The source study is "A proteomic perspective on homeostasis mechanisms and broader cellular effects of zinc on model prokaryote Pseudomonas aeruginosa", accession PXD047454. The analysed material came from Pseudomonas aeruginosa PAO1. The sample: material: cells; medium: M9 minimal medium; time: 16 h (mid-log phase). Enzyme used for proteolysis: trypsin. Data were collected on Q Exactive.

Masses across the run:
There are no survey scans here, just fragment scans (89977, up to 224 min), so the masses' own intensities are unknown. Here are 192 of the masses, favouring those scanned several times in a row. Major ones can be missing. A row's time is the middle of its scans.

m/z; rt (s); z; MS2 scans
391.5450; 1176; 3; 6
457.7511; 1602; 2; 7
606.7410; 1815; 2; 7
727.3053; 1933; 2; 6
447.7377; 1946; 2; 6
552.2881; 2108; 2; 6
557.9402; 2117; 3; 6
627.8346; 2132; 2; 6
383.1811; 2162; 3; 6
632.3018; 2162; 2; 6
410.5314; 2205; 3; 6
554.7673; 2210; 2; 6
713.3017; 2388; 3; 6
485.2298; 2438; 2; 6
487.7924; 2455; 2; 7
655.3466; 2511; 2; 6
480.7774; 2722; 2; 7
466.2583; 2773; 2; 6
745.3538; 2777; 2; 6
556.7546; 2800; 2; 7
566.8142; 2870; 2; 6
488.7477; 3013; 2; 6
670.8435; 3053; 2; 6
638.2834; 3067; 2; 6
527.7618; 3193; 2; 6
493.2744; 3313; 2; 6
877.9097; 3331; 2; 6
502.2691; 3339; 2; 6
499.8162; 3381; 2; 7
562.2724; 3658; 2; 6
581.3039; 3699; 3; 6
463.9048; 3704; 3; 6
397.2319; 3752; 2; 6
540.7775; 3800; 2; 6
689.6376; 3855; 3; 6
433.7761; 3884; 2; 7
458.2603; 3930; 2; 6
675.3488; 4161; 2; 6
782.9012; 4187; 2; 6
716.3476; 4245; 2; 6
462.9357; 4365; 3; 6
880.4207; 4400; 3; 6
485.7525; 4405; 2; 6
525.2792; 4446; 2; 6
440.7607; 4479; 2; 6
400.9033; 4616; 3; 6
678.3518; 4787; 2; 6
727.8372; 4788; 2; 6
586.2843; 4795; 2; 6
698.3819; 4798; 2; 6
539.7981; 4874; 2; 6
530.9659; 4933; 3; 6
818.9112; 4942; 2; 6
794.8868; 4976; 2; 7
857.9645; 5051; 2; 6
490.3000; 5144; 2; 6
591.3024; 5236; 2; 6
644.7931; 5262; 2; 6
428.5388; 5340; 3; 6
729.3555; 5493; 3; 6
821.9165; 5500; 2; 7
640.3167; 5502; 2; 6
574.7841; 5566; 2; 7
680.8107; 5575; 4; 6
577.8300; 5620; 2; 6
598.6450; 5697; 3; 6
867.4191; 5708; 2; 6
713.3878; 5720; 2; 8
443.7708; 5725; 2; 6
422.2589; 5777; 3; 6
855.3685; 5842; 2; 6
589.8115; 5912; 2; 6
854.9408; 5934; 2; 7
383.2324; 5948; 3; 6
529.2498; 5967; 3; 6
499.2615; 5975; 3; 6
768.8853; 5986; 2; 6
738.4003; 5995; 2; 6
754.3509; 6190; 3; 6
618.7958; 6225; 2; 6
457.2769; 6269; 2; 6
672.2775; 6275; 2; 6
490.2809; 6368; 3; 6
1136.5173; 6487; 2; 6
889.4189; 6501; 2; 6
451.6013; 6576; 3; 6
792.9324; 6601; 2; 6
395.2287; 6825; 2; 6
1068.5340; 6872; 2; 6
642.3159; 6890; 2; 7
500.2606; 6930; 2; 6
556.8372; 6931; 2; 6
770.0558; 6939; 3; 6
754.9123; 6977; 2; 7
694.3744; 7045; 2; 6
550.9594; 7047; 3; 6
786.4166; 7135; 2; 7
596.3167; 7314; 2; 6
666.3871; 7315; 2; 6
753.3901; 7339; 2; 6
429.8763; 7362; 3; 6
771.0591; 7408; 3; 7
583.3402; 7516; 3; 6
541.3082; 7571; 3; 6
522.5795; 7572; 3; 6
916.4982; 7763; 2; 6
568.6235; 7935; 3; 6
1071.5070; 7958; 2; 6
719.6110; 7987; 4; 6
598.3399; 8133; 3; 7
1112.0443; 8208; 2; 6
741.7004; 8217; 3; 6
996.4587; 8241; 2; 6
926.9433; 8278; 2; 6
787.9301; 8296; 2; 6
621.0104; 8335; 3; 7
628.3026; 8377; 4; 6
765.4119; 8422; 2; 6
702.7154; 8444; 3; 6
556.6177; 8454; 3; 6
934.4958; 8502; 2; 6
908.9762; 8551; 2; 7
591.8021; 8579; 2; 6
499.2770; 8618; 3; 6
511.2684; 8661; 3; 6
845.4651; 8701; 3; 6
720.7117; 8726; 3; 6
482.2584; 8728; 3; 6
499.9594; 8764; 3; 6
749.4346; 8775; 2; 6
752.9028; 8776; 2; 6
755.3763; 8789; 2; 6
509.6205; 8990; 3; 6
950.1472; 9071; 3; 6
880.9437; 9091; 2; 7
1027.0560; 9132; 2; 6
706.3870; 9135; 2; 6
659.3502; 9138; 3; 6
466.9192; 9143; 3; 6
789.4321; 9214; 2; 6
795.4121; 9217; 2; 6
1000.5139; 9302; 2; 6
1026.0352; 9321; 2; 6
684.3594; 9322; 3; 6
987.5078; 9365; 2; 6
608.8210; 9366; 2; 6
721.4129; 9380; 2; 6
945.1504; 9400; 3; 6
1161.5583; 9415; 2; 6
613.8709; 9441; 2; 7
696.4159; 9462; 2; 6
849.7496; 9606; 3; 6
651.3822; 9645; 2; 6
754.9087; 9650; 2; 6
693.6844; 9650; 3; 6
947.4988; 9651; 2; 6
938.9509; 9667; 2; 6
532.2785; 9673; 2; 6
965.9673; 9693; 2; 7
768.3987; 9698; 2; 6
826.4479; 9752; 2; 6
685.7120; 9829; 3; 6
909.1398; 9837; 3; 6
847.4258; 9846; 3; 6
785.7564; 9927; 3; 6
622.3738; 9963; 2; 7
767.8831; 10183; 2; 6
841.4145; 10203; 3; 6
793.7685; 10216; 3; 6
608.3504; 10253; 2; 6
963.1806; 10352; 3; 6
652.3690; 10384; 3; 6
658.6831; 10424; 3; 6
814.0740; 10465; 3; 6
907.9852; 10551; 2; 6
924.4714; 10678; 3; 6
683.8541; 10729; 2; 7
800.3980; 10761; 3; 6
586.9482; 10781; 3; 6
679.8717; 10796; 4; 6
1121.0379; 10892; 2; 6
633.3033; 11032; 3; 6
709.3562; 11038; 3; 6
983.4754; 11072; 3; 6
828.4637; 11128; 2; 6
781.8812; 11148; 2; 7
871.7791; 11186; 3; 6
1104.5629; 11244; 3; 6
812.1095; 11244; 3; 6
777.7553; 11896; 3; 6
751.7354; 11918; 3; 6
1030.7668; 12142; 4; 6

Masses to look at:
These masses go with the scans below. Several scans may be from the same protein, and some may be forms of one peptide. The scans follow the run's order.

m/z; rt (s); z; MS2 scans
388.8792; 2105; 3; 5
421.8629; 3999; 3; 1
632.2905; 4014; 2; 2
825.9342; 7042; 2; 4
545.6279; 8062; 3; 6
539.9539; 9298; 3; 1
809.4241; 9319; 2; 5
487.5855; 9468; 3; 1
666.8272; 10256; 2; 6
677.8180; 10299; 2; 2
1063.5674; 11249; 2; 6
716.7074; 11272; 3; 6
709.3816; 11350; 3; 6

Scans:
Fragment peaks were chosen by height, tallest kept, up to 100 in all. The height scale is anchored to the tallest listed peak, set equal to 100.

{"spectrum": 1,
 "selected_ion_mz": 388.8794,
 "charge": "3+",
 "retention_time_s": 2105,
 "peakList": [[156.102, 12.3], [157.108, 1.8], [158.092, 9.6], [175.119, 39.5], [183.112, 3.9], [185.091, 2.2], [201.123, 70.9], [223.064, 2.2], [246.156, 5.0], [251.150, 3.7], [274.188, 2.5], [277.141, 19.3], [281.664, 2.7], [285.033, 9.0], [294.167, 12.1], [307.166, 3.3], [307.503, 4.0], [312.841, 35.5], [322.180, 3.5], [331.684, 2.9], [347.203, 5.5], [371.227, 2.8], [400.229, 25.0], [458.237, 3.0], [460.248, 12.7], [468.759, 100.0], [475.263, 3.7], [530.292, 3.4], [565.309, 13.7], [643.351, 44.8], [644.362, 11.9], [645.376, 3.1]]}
Ion assignments: 175.119 is y1 +R, 246.156 is y2 +A, 347.203 is y3 +T, 475.263 is y4 +Q, 643.351 is y6 +PA, 322.180 is y6^2+, 400.229 is y7^2+ +R, 468.759 is y8^2+ +H, 312.841 is y8^3+, 157.108 is y1-18, 158.092 is y1-17, 458.237 is y4-17, 201.123 is a2, 251.150 is internal-IH, 294.167 is internal-HR
Peptide: DIHRPAQTAR
Probability: 99%
From: Small ribosomal subunit protein uS3 (rpsC, Q9HWE1)

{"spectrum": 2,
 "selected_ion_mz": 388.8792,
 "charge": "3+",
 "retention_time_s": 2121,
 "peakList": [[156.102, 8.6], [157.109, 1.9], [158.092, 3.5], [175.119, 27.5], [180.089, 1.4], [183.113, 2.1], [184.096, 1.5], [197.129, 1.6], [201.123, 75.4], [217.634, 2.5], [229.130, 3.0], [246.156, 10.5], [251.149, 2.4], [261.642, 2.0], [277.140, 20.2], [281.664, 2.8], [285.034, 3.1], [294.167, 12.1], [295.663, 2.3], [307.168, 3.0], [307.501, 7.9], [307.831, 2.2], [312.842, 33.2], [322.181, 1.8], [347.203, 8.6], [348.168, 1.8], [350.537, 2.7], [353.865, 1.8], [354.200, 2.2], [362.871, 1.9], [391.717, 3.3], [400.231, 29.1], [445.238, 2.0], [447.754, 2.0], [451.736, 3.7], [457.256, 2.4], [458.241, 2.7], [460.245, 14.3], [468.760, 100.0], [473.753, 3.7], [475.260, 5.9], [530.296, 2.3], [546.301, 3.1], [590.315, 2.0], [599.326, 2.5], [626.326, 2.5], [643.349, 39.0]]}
The same precursor as scan 1 and at about the same time. Shared peaks include that scan's y2, y3, y4, y6, y6^2+, y7^2+, y8^2+ and y8^3+.
Ion assignments: 175.119 is y1 +R, 246.156 is y2 +A, 347.203 is y3 +T, 475.260 is y4 +Q, 546.301 is y5 +A, 643.349 is y6 +P, 322.181 is y6^2+, 400.231 is y7^2+ +R, 468.760 is y8^2+ +H, 312.842 is y8^3+, 350.537 is y9^3+ +I, 261.642 is b4^2+, 460.245 is b8^2+, 157.109 is y1-18, 158.092 is y1-17, 229.130 is y2-17, 457.256 is y4-18, 458.241 is y4-17, 626.326 is y6-17, 391.717 is y7-17^2+, 348.168 is b3-18, 451.736 is b8-17^2+, 201.123 is a2, 251.149 is internal-IH, 294.167 is internal-HR
Peptide: DIHRPAQTAR
Probability: 99%
From: Small ribosomal subunit protein uS3 (rpsC, Q9HWE1)

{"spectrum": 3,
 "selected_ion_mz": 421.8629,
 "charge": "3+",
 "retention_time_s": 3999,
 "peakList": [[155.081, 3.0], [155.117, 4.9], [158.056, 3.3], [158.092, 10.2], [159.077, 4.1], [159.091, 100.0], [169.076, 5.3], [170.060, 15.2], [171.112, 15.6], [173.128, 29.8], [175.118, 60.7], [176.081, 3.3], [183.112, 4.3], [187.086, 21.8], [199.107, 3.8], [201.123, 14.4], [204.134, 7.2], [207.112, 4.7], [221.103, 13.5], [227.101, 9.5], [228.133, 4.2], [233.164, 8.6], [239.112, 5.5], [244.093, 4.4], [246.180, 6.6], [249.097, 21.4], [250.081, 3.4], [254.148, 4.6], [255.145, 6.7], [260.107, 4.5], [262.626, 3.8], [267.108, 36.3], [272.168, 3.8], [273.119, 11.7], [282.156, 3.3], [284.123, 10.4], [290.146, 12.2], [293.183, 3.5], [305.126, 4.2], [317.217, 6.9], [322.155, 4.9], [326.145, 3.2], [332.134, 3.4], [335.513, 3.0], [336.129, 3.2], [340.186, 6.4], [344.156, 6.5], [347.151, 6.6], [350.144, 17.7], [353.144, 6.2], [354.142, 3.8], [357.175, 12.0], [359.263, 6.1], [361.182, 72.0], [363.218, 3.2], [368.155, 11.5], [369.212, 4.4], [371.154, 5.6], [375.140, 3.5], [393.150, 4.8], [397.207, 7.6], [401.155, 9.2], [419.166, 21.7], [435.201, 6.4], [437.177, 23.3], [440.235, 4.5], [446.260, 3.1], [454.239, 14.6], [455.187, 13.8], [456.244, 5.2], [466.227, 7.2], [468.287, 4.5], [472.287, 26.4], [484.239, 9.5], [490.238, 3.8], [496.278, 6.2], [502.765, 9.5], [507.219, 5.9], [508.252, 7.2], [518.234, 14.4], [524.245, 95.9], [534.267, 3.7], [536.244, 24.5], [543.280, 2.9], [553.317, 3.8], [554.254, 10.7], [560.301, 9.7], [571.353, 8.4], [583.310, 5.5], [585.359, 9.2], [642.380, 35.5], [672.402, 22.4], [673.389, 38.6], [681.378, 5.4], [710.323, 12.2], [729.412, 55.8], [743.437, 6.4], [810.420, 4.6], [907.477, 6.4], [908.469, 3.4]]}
Ion assignments: 175.118 is y1 +R, 290.146 is y2 +D, 361.182 is y3 +A, 524.245 is y4 +Y, 262.626 is y4^2+, 710.323 is y5 +W, 267.108 is b2 +EH, 368.155 is b3 +T, 455.187 is b4 +S, 554.254 is b5 +V, 158.092 is y1-17, 273.119 is y2-17, 344.156 is y3-17, 507.219 is y4-17, 347.151 is y5-17^2+, 490.238 is y8-18^2+, 249.097 is b2-18, 350.144 is b3-18, 437.177 is b4-18, 536.244 is b5-18, 239.112 is a2, 326.145 is internal-HTS, 159.091 is imm W
Peptide: EHTSVWYADR
Probability: 99%
From: Small ribosomal subunit protein uS3 (rpsC, Q9HWE1)

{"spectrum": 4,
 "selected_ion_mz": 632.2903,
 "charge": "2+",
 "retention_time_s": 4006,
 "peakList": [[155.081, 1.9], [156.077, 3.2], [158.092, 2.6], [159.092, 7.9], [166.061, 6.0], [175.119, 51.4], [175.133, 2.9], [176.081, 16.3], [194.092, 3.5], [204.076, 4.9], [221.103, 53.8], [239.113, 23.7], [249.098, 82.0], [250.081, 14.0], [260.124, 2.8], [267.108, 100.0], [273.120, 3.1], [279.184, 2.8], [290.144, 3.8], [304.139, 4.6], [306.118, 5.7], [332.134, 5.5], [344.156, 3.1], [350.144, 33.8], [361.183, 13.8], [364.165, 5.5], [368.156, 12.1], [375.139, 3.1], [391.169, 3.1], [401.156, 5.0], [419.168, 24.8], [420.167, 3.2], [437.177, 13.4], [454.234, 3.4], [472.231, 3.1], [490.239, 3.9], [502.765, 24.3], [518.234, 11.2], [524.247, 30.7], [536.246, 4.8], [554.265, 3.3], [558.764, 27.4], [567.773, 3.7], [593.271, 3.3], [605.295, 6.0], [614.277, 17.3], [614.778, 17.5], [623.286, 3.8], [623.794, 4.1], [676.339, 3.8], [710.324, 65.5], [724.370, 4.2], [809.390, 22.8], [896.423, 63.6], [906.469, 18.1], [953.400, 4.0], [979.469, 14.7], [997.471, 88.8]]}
The same neutral mass as scan 3, in a different charge state and at about the same time. Recurring here: that scan's b2, b3, y1, y2, y3, y4 and y5.
Ion assignments: 175.119 is y1 +R, 290.144 is y2 +D, 361.183 is y3 +A, 524.247 is y4 +Y, 710.324 is y5 +W, 809.390 is y6 +V, 896.423 is y7 +S, 997.471 is y8 +T, 567.773 is y9^2+ +H, 267.108 is b2 +EH, 368.156 is b3 +T, 158.092 is y1-17, 273.120 is y2-17, 344.156 is y3-17, 979.469 is y8-18, 490.239 is y8-18^2+, 558.764 is y9-18^2+, 249.098 is b2-18, 350.144 is b3-18, 437.177 is b4-18, 536.246 is b5-18, 239.113 is a2, 623.286 is p-18^2+, 159.092 is imm W
Peptide: EHTSVWYADR
Probability: 99%
From: Small ribosomal subunit protein uS3 (rpsC, Q9HWE1)

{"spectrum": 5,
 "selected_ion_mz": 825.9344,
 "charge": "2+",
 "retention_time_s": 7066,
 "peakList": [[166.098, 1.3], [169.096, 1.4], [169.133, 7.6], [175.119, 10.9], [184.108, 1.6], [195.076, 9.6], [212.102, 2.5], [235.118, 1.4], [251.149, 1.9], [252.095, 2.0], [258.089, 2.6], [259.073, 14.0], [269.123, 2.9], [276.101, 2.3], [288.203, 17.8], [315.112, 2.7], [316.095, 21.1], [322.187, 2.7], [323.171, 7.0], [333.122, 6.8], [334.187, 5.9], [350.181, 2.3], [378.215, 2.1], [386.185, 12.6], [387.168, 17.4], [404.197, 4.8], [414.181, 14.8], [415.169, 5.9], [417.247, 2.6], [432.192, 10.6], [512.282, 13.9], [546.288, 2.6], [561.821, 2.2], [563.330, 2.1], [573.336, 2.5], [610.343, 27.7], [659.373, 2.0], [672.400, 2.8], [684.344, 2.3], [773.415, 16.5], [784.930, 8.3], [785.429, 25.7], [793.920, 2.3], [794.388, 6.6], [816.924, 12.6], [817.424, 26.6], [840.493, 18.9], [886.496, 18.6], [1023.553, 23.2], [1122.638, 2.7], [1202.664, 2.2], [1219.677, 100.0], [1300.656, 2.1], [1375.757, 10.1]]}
Ion assignments: 175.119 is y1 +R, 288.203 is y2 +I, 417.247 is y3 +E, 546.288 is y4 +E, 659.373 is y5 +I, 773.415 is y6 +N, 886.496 is y7 +I, 1023.553 is y8 +H, 512.282 is y8^2+, 561.821 is y9^2+ +V, 1219.677 is y10 +P, 610.343 is y10^2+, 1375.757 is y12 +GV, 276.101 is b2 +QM(ox), 333.122 is b3 +G, 432.192 is b4 +V, 212.102 is b2-64, 258.089 is b2-18, 259.073 is b2-17, 269.123 is b3-64, 315.112 is b3-18, 316.095 is b3-17, 414.181 is b4-18, 415.169 is b4-17, 404.197 is a4, 816.924 is p-18^2+, 817.424 is p-17^2+, 251.149 is internal-HI, 334.187 is internal-PVH
Peptide: QM(ox)GVPVHINIEEIR
Probability: 99%
From: Small ribosomal subunit protein uS3 (rpsC, Q9HWE1)

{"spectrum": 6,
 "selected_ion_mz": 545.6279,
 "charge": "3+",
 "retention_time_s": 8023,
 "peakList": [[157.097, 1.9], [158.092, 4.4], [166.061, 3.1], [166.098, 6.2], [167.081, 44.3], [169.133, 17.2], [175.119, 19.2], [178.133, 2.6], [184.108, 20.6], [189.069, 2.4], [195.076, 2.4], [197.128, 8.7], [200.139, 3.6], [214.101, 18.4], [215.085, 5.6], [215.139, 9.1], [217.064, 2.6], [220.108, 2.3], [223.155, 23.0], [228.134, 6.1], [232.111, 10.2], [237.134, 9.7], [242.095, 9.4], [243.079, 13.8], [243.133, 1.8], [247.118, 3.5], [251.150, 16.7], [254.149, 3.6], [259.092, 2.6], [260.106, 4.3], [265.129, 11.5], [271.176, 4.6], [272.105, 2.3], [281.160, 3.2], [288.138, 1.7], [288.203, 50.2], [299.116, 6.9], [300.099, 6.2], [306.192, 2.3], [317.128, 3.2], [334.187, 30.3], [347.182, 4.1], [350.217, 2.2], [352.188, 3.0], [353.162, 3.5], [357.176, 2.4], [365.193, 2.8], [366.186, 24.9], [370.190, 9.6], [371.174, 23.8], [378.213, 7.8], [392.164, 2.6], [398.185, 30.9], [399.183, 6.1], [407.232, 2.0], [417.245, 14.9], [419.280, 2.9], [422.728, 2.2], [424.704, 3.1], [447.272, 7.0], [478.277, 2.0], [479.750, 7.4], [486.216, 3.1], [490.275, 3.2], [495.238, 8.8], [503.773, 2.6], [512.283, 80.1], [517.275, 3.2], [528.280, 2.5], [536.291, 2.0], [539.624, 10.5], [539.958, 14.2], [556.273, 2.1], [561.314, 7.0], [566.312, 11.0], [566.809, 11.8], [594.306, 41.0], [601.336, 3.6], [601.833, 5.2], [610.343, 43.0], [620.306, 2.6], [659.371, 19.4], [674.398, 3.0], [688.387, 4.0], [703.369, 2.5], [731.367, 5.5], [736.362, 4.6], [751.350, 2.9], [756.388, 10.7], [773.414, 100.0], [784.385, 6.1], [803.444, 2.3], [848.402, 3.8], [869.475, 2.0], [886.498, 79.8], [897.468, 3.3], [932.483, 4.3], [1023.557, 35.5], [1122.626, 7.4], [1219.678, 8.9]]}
Against scan 5, the neutral mass is about 15.99 Da lighter. Shared peaks include that scan's y3, y5, y6, y7, y8, y8^2+, y10 and y10^2+. Shifted by that mass: that scan's b2 to 260.106, b3 to 317.128.
Ion assignments: 175.119 is y1 +R, 288.203 is y2 +I, 417.245 is y3 +E, 659.371 is y5 +IE, 773.414 is y6 +N, 886.498 is y7 +I, 1023.557 is y8 +H, 512.283 is y8^2+, 1122.626 is y9 +V, 1219.678 is y10 +P, 610.343 is y10^2+, 688.387 is y12^2+ +GV, 260.106 is b2 +QM, 317.128 is b3 +G, 158.092 is y1-17, 271.176 is y2-17, 528.280 is y4-18, 756.388 is y6-17, 869.475 is y7-17, 503.773 is y8-17^2+, 601.336 is y10-18^2+, 601.833 is y10-17^2+, 242.095 is b2-18, 243.079 is b2-17, 299.116 is b3-18, 300.099 is b3-17, 398.185 is b4-18, 495.238 is b5-18, 594.306 is b6-18, 731.367 is b7-18, 366.186 is b7-18^2+, 422.728 is b8-18^2+, 479.750 is b9-18^2+, 536.291 is b10-18^2+, 232.111 is a2, 539.624 is p-18^3+, 157.097 is internal-GV, 169.133 is internal-VP-28, 189.069 is internal-MG, 197.128 is internal-VP, 200.139 is internal-IN-28, 215.139 is internal-IE-28, 223.155 is internal-HI-28, 228.134 is internal-IN, 237.134 is internal-VH, 243.133 is internal-IE, 251.150 is internal-HI, 254.149 is internal-GVP, 259.092 is internal-EE, 288.138 is internal-MGV, 334.187 is internal-PVH, 350.217 is internal-VHI, 357.176 is internal-NIE, 365.193 is internal-HIN, 447.272 is internal-PVHI, 478.277 is internal-HINI, 486.216 is internal-NIEE, 561.314 is internal-PVHIN, 674.398 is internal-PVHINI, 539.958 is p-18^3+ 13C
Peptide: QMGVPVHINIEEIR
Probability: 99%
From: Small ribosomal subunit protein uS3 (rpsC, Q9HWE1)

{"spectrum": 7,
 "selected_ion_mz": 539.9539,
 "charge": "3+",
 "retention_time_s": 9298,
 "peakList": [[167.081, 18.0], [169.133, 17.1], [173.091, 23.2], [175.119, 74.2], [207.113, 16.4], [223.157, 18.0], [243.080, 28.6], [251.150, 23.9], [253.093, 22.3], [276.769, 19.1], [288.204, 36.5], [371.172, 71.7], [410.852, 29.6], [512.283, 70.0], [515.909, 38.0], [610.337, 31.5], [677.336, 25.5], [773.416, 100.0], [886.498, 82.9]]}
Relative to scan 6, the neutral mass is about 17.02 Da lighter. The peaks in common include that scan's y1, y2, y6, y7 and y8^2+. Moved by the same mass: scan 6's b2 to 243.080.
Ion assignments: 175.119 is y1 +R, 288.204 is y2 +I, 773.416 is y6, 886.498 is y7 +I, 512.283 is y8^2+ +H, 243.080 is b2 +(pyro)-QM, 223.157 is internal-HI-28, 251.150 is internal-HI
Peptide: (pyro)-QMGVPVHINIEEIR
Probability: 99%
From: Small ribosomal subunit protein uS3 (rpsC, Q9HWE1)

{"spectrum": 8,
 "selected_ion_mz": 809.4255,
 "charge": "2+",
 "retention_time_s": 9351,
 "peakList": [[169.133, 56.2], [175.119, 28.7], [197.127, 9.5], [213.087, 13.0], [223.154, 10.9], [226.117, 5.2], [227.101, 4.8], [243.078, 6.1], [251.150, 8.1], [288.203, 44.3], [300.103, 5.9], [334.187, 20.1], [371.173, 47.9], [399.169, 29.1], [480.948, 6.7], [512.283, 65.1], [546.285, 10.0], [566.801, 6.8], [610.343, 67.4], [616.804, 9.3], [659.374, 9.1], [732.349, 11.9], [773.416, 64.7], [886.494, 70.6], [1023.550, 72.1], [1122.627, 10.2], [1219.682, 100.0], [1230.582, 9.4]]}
The same neutral mass as scan 7, at another charge. Recurring here: that scan's b2, y1, y2, y6, y7 and y8^2+.
Ion assignments: 175.119 is y1 +R, 288.203 is y2 +I, 546.285 is y4 +EE, 659.374 is y5 +I, 773.416 is y6 +N, 886.494 is y7 +I, 1023.550 is y8 +H, 512.283 is y8^2+, 1122.627 is y9 +V, 1219.682 is y10 +P, 610.343 is y10^2+, 243.078 is b2 +(pyro)-QM, 300.103 is b3 +G, 399.169 is b4 +V, 732.349 is b7 +PVH, 371.173 is a4, 169.133 is internal-VP-28, 197.127 is internal-VP, 223.154 is internal-HI-28, 251.150 is internal-HI, 334.187 is internal-PVH
Peptide: (pyro)-QMGVPVHINIEEIR
Probability: 99%
From: Small ribosomal subunit protein uS3 (rpsC, Q9HWE1)

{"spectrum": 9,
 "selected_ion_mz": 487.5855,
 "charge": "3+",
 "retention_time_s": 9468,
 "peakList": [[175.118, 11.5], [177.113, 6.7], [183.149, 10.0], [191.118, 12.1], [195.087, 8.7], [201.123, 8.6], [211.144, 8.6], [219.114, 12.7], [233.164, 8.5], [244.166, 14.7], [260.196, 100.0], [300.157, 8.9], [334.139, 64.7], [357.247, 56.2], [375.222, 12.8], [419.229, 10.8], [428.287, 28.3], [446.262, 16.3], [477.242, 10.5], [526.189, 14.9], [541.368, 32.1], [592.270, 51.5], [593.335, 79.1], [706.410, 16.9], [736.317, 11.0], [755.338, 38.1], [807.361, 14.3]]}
Ion assignments: 260.196 is y2 +LK, 375.222 is y3 +D, 446.262 is y4 +A, 593.335 is y5 +F, 706.410 is y6 +L, 477.242 is b4, 592.270 is b5 +D, 755.338 is b6 +Y, 191.118 is internal-FA-28, 219.114 is internal-FA, 300.157 is internal-ADL, 334.139 is internal-FAD
Peptide: KNYADYLFADLK
Probability: 99%
From: Small ribosomal subunit protein uS3 (rpsC, Q9HWE1)

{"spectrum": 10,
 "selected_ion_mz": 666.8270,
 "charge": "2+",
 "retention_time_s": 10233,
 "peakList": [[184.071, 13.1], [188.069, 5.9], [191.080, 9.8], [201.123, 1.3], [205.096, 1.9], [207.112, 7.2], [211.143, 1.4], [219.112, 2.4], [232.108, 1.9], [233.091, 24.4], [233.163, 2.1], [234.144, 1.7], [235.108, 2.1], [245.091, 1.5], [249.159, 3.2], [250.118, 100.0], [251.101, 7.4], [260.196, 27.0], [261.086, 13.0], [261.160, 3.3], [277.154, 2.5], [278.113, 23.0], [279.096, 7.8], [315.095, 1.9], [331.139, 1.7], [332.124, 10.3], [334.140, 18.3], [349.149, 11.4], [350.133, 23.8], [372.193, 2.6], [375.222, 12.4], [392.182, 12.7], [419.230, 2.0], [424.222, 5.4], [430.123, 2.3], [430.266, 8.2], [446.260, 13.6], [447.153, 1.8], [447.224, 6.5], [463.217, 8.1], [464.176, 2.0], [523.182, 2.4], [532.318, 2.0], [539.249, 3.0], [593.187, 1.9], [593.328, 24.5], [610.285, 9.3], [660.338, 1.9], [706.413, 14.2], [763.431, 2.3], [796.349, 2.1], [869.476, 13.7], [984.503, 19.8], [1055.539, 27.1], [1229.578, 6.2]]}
Compared with scan 9, this peptide measures about 128.10 Da lighter. Recurring here: scan 9's y2, y3, y4, y5 and y6. Shifted by that mass: that scan's b4 to 349.149 (b3 here), b5 to 464.176 (b4 here).
Ion assignments: 260.196 is y2 +LK, 375.222 is y3 +D, 446.260 is y4 +A, 593.328 is y5 +F, 706.413 is y6 +L, 869.476 is y7 +Y, 984.503 is y8 +D, 1055.539 is y9 +A, 278.113 is b2 +NY, 349.149 is b3 +A, 464.176 is b4 +D, 261.086 is b2-17, 331.139 is b3-18, 332.124 is b3-17, 447.153 is b4-17, 250.118 is a2, 207.112 is internal-YA-28, 219.112 is internal-FA, 233.163 is internal-LF-28, 235.108 is internal-YA, 249.159 is internal-YL-28, 251.101 is internal-DY-28, 261.160 is internal-LF, 277.154 is internal-YL, 279.096 is internal-DY, 334.140 is internal-FAD, 350.133 is internal-YAD, 392.182 is internal-DYL, 424.222 is internal-YLF, 447.224 is internal-LFAD, 463.217 is internal-ADYL, 539.249 is internal-DYLF
Peptide: NYADYLFADLK
Probability: 99%
From: Small ribosomal subunit protein uS3 (rpsC, Q9HWE1)

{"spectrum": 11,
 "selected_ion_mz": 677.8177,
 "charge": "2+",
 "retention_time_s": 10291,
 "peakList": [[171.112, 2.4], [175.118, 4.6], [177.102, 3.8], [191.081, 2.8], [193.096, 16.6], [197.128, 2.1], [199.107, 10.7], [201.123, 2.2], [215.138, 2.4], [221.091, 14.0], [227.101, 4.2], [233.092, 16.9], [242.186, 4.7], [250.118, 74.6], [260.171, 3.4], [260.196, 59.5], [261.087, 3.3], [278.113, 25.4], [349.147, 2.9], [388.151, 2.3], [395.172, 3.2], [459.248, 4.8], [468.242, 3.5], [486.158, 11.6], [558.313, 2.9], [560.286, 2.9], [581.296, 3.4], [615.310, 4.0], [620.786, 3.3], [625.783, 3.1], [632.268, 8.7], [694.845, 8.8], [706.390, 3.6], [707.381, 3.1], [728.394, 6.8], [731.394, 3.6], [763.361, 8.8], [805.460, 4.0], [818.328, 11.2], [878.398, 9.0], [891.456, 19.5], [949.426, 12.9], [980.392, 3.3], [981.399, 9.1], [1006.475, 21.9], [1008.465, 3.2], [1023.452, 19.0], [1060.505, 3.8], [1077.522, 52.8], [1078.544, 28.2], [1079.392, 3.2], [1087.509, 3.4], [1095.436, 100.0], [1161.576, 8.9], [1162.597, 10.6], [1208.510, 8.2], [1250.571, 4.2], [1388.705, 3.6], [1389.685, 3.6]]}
Relative to scan 10, this peptide measures about 21.98 Da heavier. Shared peaks include that scan's b2, b3 and y2. Shifted by that mass: that scan's y4 to 468.242, y5 to 615.310, y6 to 728.394, y7 to 891.456, y8 to 1006.475.
Ion assignments: 260.196 is y2 +LK, 468.242 is y4 +AD(na), 615.310 is y5 +F, 728.394 is y6 +L, 891.456 is y7 +Y, 1006.475 is y8 +D, 1077.522 is y9 +A, 278.113 is b2 +NY, 349.147 is b3 +A, 1095.436 is b9, 1208.510 is b10 +L, 242.186 is y2-18, 261.087 is b2-17, 250.118 is a2
Peptide: NYADYLFADLK and a sodium ion in place of a proton (+21.982 Da), position not fixed by the fragments
Probability: 90%
From: Small ribosomal subunit protein uS3 (rpsC, Q9HWE1)

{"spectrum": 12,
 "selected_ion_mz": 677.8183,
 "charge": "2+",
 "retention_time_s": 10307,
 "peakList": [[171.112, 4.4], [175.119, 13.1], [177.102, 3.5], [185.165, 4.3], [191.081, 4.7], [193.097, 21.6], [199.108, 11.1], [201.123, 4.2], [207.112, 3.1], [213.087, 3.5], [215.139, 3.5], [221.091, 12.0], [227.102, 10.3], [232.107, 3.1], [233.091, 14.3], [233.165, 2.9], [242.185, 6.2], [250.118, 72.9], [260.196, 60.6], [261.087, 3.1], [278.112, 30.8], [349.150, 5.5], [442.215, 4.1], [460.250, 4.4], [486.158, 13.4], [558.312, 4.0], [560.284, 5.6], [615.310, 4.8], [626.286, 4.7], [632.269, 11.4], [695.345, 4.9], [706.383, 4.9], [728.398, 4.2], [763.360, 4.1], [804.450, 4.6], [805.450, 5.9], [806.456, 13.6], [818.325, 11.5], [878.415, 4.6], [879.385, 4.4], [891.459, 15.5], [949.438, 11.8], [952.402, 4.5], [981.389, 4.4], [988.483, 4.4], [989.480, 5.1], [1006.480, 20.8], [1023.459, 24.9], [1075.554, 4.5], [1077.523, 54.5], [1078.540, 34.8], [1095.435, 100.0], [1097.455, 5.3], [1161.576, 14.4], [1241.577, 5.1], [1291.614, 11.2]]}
Same precursor as scan 11 and at about the same time. The peaks in common include that scan's b3, b9, y2, y5, y6, y7, y8 and y9.
Ion assignments: 260.196 is y2 +LK, 615.310 is y5 +FAD(na), 728.398 is y6 +L, 891.459 is y7 +Y, 1006.480 is y8 +D, 1077.523 is y9 +A, 278.112 is b2 +NY, 349.150 is b3 +A, 1095.435 is b9, 242.185 is y2-18, 988.483 is y8-18, 261.087 is b2-17, 250.118 is a2, 989.480 is y8-18 13C
Peptide: NYADYLFADLK with a sodium ion in place of a proton (+21.982 Da) (unlocalised)
Probability: 90%
From: Small ribosomal subunit protein uS3 (rpsC, Q9HWE1)

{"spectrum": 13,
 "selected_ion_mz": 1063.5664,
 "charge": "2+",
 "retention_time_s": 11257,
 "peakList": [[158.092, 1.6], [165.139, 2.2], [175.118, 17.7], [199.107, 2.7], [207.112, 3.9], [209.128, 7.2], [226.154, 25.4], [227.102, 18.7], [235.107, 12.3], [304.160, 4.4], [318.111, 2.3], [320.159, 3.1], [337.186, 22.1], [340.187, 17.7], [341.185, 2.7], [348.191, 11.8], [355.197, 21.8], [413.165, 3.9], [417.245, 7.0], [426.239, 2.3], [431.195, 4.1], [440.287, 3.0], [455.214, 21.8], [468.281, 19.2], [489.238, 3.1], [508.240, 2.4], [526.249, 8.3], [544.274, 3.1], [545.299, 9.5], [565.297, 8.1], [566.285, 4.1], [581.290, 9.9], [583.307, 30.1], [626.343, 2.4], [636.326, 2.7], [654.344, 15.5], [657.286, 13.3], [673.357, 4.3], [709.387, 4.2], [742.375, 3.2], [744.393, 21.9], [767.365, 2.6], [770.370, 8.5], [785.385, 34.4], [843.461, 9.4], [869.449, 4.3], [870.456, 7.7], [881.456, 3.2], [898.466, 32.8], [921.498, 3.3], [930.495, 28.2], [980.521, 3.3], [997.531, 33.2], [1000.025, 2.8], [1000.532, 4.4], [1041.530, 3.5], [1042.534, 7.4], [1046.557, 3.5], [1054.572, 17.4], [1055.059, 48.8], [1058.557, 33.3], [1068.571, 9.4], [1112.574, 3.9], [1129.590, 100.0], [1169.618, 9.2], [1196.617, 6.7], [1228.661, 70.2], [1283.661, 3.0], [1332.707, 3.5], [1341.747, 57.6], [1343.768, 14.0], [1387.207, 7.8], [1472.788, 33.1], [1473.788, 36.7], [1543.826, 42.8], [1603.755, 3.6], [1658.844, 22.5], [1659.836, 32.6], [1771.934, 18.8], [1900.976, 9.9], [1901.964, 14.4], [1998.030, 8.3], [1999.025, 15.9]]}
Ion assignments: 175.118 is y1 +R, 304.160 is y2 +E, 417.245 is y3 +L, 545.299 is y4 +Q, 673.357 is y5 +Q, 744.393 is y6 +A, 843.461 is y7 +V, 930.495 is y8 +S, 1058.557 is y9 +Q, 1129.590 is y10 +A, 565.297 is y10^2+, 1228.661 is y11 +V, 1341.747 is y12 +L, 1472.788 is y13 +M, 1543.826 is y14 +A, 1658.844 is y15 +D, 1771.934 is y16 +L, 1900.976 is y17 +E, 1998.030 is y18 +P, 226.154 is b2 +KP, 355.197 is b3 +E, 468.281 is b4 +L, 583.307 is b5 +D, 654.344 is b6 +A, 785.385 is b7 +M, 898.466 is b8 +L, 997.531 is b9 +V, 1068.571 is b10 +A, 1283.661 is b12 +QS, 158.092 is y1-17, 1041.530 is y9-17, 1112.574 is y10-17, 209.128 is b2-17, 337.186 is b3-18, 566.285 is b5-17, 636.326 is b6-18, 767.365 is b7-18, 440.287 is a4, 1055.059 is p-17^2+, 199.107 is internal-PE-28, 227.102 is internal-PE, 318.111 is internal-DAM, 340.187 is internal-PEL, 431.195 is internal-LDAM, 455.214 is internal-PELD, 526.249 is internal-PELDA, 657.286 is internal-PELDAM, 1473.788 is y13 13C, 1659.836 is y15 13C, 1901.964 is y17 13C, 1999.025 is y18 13C
Peptide: KPELDAMLVAQSVAQQLER
Probability: 99%
From: Small ribosomal subunit protein uS3 (rpsC, Q9HWE1)

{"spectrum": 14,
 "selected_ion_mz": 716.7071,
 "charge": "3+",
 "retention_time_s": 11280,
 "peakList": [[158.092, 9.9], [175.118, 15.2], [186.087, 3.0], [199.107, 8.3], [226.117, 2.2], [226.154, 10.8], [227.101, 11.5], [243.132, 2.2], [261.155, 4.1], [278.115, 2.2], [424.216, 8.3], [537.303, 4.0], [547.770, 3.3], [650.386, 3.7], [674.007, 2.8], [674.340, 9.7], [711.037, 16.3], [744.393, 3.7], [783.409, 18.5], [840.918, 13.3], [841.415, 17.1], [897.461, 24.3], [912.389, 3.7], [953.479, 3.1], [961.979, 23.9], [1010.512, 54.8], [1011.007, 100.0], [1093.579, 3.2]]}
Ion assignments: none
Peptide: no confident match

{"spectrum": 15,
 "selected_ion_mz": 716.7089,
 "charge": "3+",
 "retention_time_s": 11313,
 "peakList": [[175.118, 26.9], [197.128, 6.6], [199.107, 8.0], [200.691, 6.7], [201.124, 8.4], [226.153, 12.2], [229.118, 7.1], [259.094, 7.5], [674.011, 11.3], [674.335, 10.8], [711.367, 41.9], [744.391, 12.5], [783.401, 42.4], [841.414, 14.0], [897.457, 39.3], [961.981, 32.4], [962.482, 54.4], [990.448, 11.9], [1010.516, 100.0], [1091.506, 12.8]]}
Ion assignments: none
Peptide: no reliable match

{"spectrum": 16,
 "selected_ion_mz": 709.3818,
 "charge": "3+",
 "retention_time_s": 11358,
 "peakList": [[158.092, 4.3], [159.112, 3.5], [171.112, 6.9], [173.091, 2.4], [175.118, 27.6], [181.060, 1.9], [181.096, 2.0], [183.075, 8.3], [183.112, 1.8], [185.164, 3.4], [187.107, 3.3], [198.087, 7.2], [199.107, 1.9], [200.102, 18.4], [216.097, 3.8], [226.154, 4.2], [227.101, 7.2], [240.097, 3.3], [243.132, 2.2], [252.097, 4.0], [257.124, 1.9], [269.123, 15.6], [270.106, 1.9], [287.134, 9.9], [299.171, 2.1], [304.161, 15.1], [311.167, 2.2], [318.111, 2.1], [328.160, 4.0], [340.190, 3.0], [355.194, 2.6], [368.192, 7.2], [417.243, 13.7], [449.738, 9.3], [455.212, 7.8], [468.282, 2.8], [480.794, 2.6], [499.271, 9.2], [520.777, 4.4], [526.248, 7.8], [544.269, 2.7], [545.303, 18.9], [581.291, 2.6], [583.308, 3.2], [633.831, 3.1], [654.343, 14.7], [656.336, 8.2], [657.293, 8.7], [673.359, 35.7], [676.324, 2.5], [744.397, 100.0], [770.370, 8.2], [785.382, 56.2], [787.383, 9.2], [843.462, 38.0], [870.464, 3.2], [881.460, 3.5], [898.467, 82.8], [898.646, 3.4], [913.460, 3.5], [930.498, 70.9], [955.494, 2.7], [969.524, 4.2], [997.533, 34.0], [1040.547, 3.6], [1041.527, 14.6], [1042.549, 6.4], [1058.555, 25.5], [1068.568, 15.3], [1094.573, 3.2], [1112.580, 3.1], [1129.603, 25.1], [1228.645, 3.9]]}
Same neutral mass as scan 13, at another charge, but 2 min later. The peaks in common include scan 13's y3, y4, y5, y6, y7, y8, y9 and y10.
Ion assignments: 175.118 is y1 +R, 304.161 is y2 +E, 417.243 is y3 +L, 545.303 is y4 +Q, 673.359 is y5 +Q, 744.397 is y6 +A, 843.462 is y7 +V, 930.498 is y8 +S, 1058.555 is y9 +Q, 1129.603 is y10 +A, 226.154 is b2 +KP, 355.194 is b3 +E, 468.282 is b4 +L, 583.308 is b5 +D, 654.343 is b6 +A, 785.382 is b7 +M, 898.467 is b8 +L, 449.738 is b8^2+, 997.533 is b9 +V, 499.271 is b9^2+, 1068.568 is b10 +A, 158.092 is y1-17, 287.134 is y2-17, 656.336 is y5-17, 1040.547 is y9-18, 1041.527 is y9-17, 520.777 is y9-18^2+, 159.112 is internal-SV-28, 171.112 is internal-VA, 187.107 is internal-SV, 198.087 is internal-QS-18, 199.107 is internal-PE-28, 200.102 is internal-AQ, 216.097 is internal-QS, 227.101 is internal-PE, 243.132 is internal-EL, 257.124 is internal-QQ, 299.171 is internal-VAQ, 318.111 is internal-DAM, 328.160 is internal-AQQ, 455.212 is internal-PELD, 526.248 is internal-PELDA, 657.293 is internal-PELDAM
Peptide: KPELDAMLVAQSVAQQLER
Probability: 99%
From: Small ribosomal subunit protein uS3 (rpsC, Q9HWE1)

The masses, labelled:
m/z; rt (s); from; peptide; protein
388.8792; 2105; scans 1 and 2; DIHRPAQTAR; rpsC
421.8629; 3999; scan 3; EHTSVWYADR; rpsC
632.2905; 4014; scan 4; EHTSVWYADR; rpsC
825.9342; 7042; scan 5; QM(ox)GVPVHINIEEIR; rpsC
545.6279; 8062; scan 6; QMGVPVHINIEEIR; rpsC
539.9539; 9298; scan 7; (pyro)-QMGVPVHINIEEIR; rpsC
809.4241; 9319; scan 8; (pyro)-QMGVPVHINIEEIR; rpsC
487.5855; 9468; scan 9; KNYADYLFADLK; rpsC
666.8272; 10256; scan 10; NYADYLFADLK; rpsC
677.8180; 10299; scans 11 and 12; NYADYLFADLK plus a sodium ion in place of a proton (+21.982 Da), site not determined; rpsC
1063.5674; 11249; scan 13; KPELDAMLVAQSVAQQLER; rpsC
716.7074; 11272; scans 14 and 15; no label; -
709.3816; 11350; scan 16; KPELDAMLVAQSVAQQLER; rpsC

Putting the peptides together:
- Scans 1, 2, 3, 4, 5, 6, 7, 8, 9, 10, 11, 12, 13 and 16: 6 peptides of Small ribosomal subunit protein uS3 (rpsC, Q9HWE1). These scans cover residues 17-38, 56-65 and 94-126 of its 228 residues.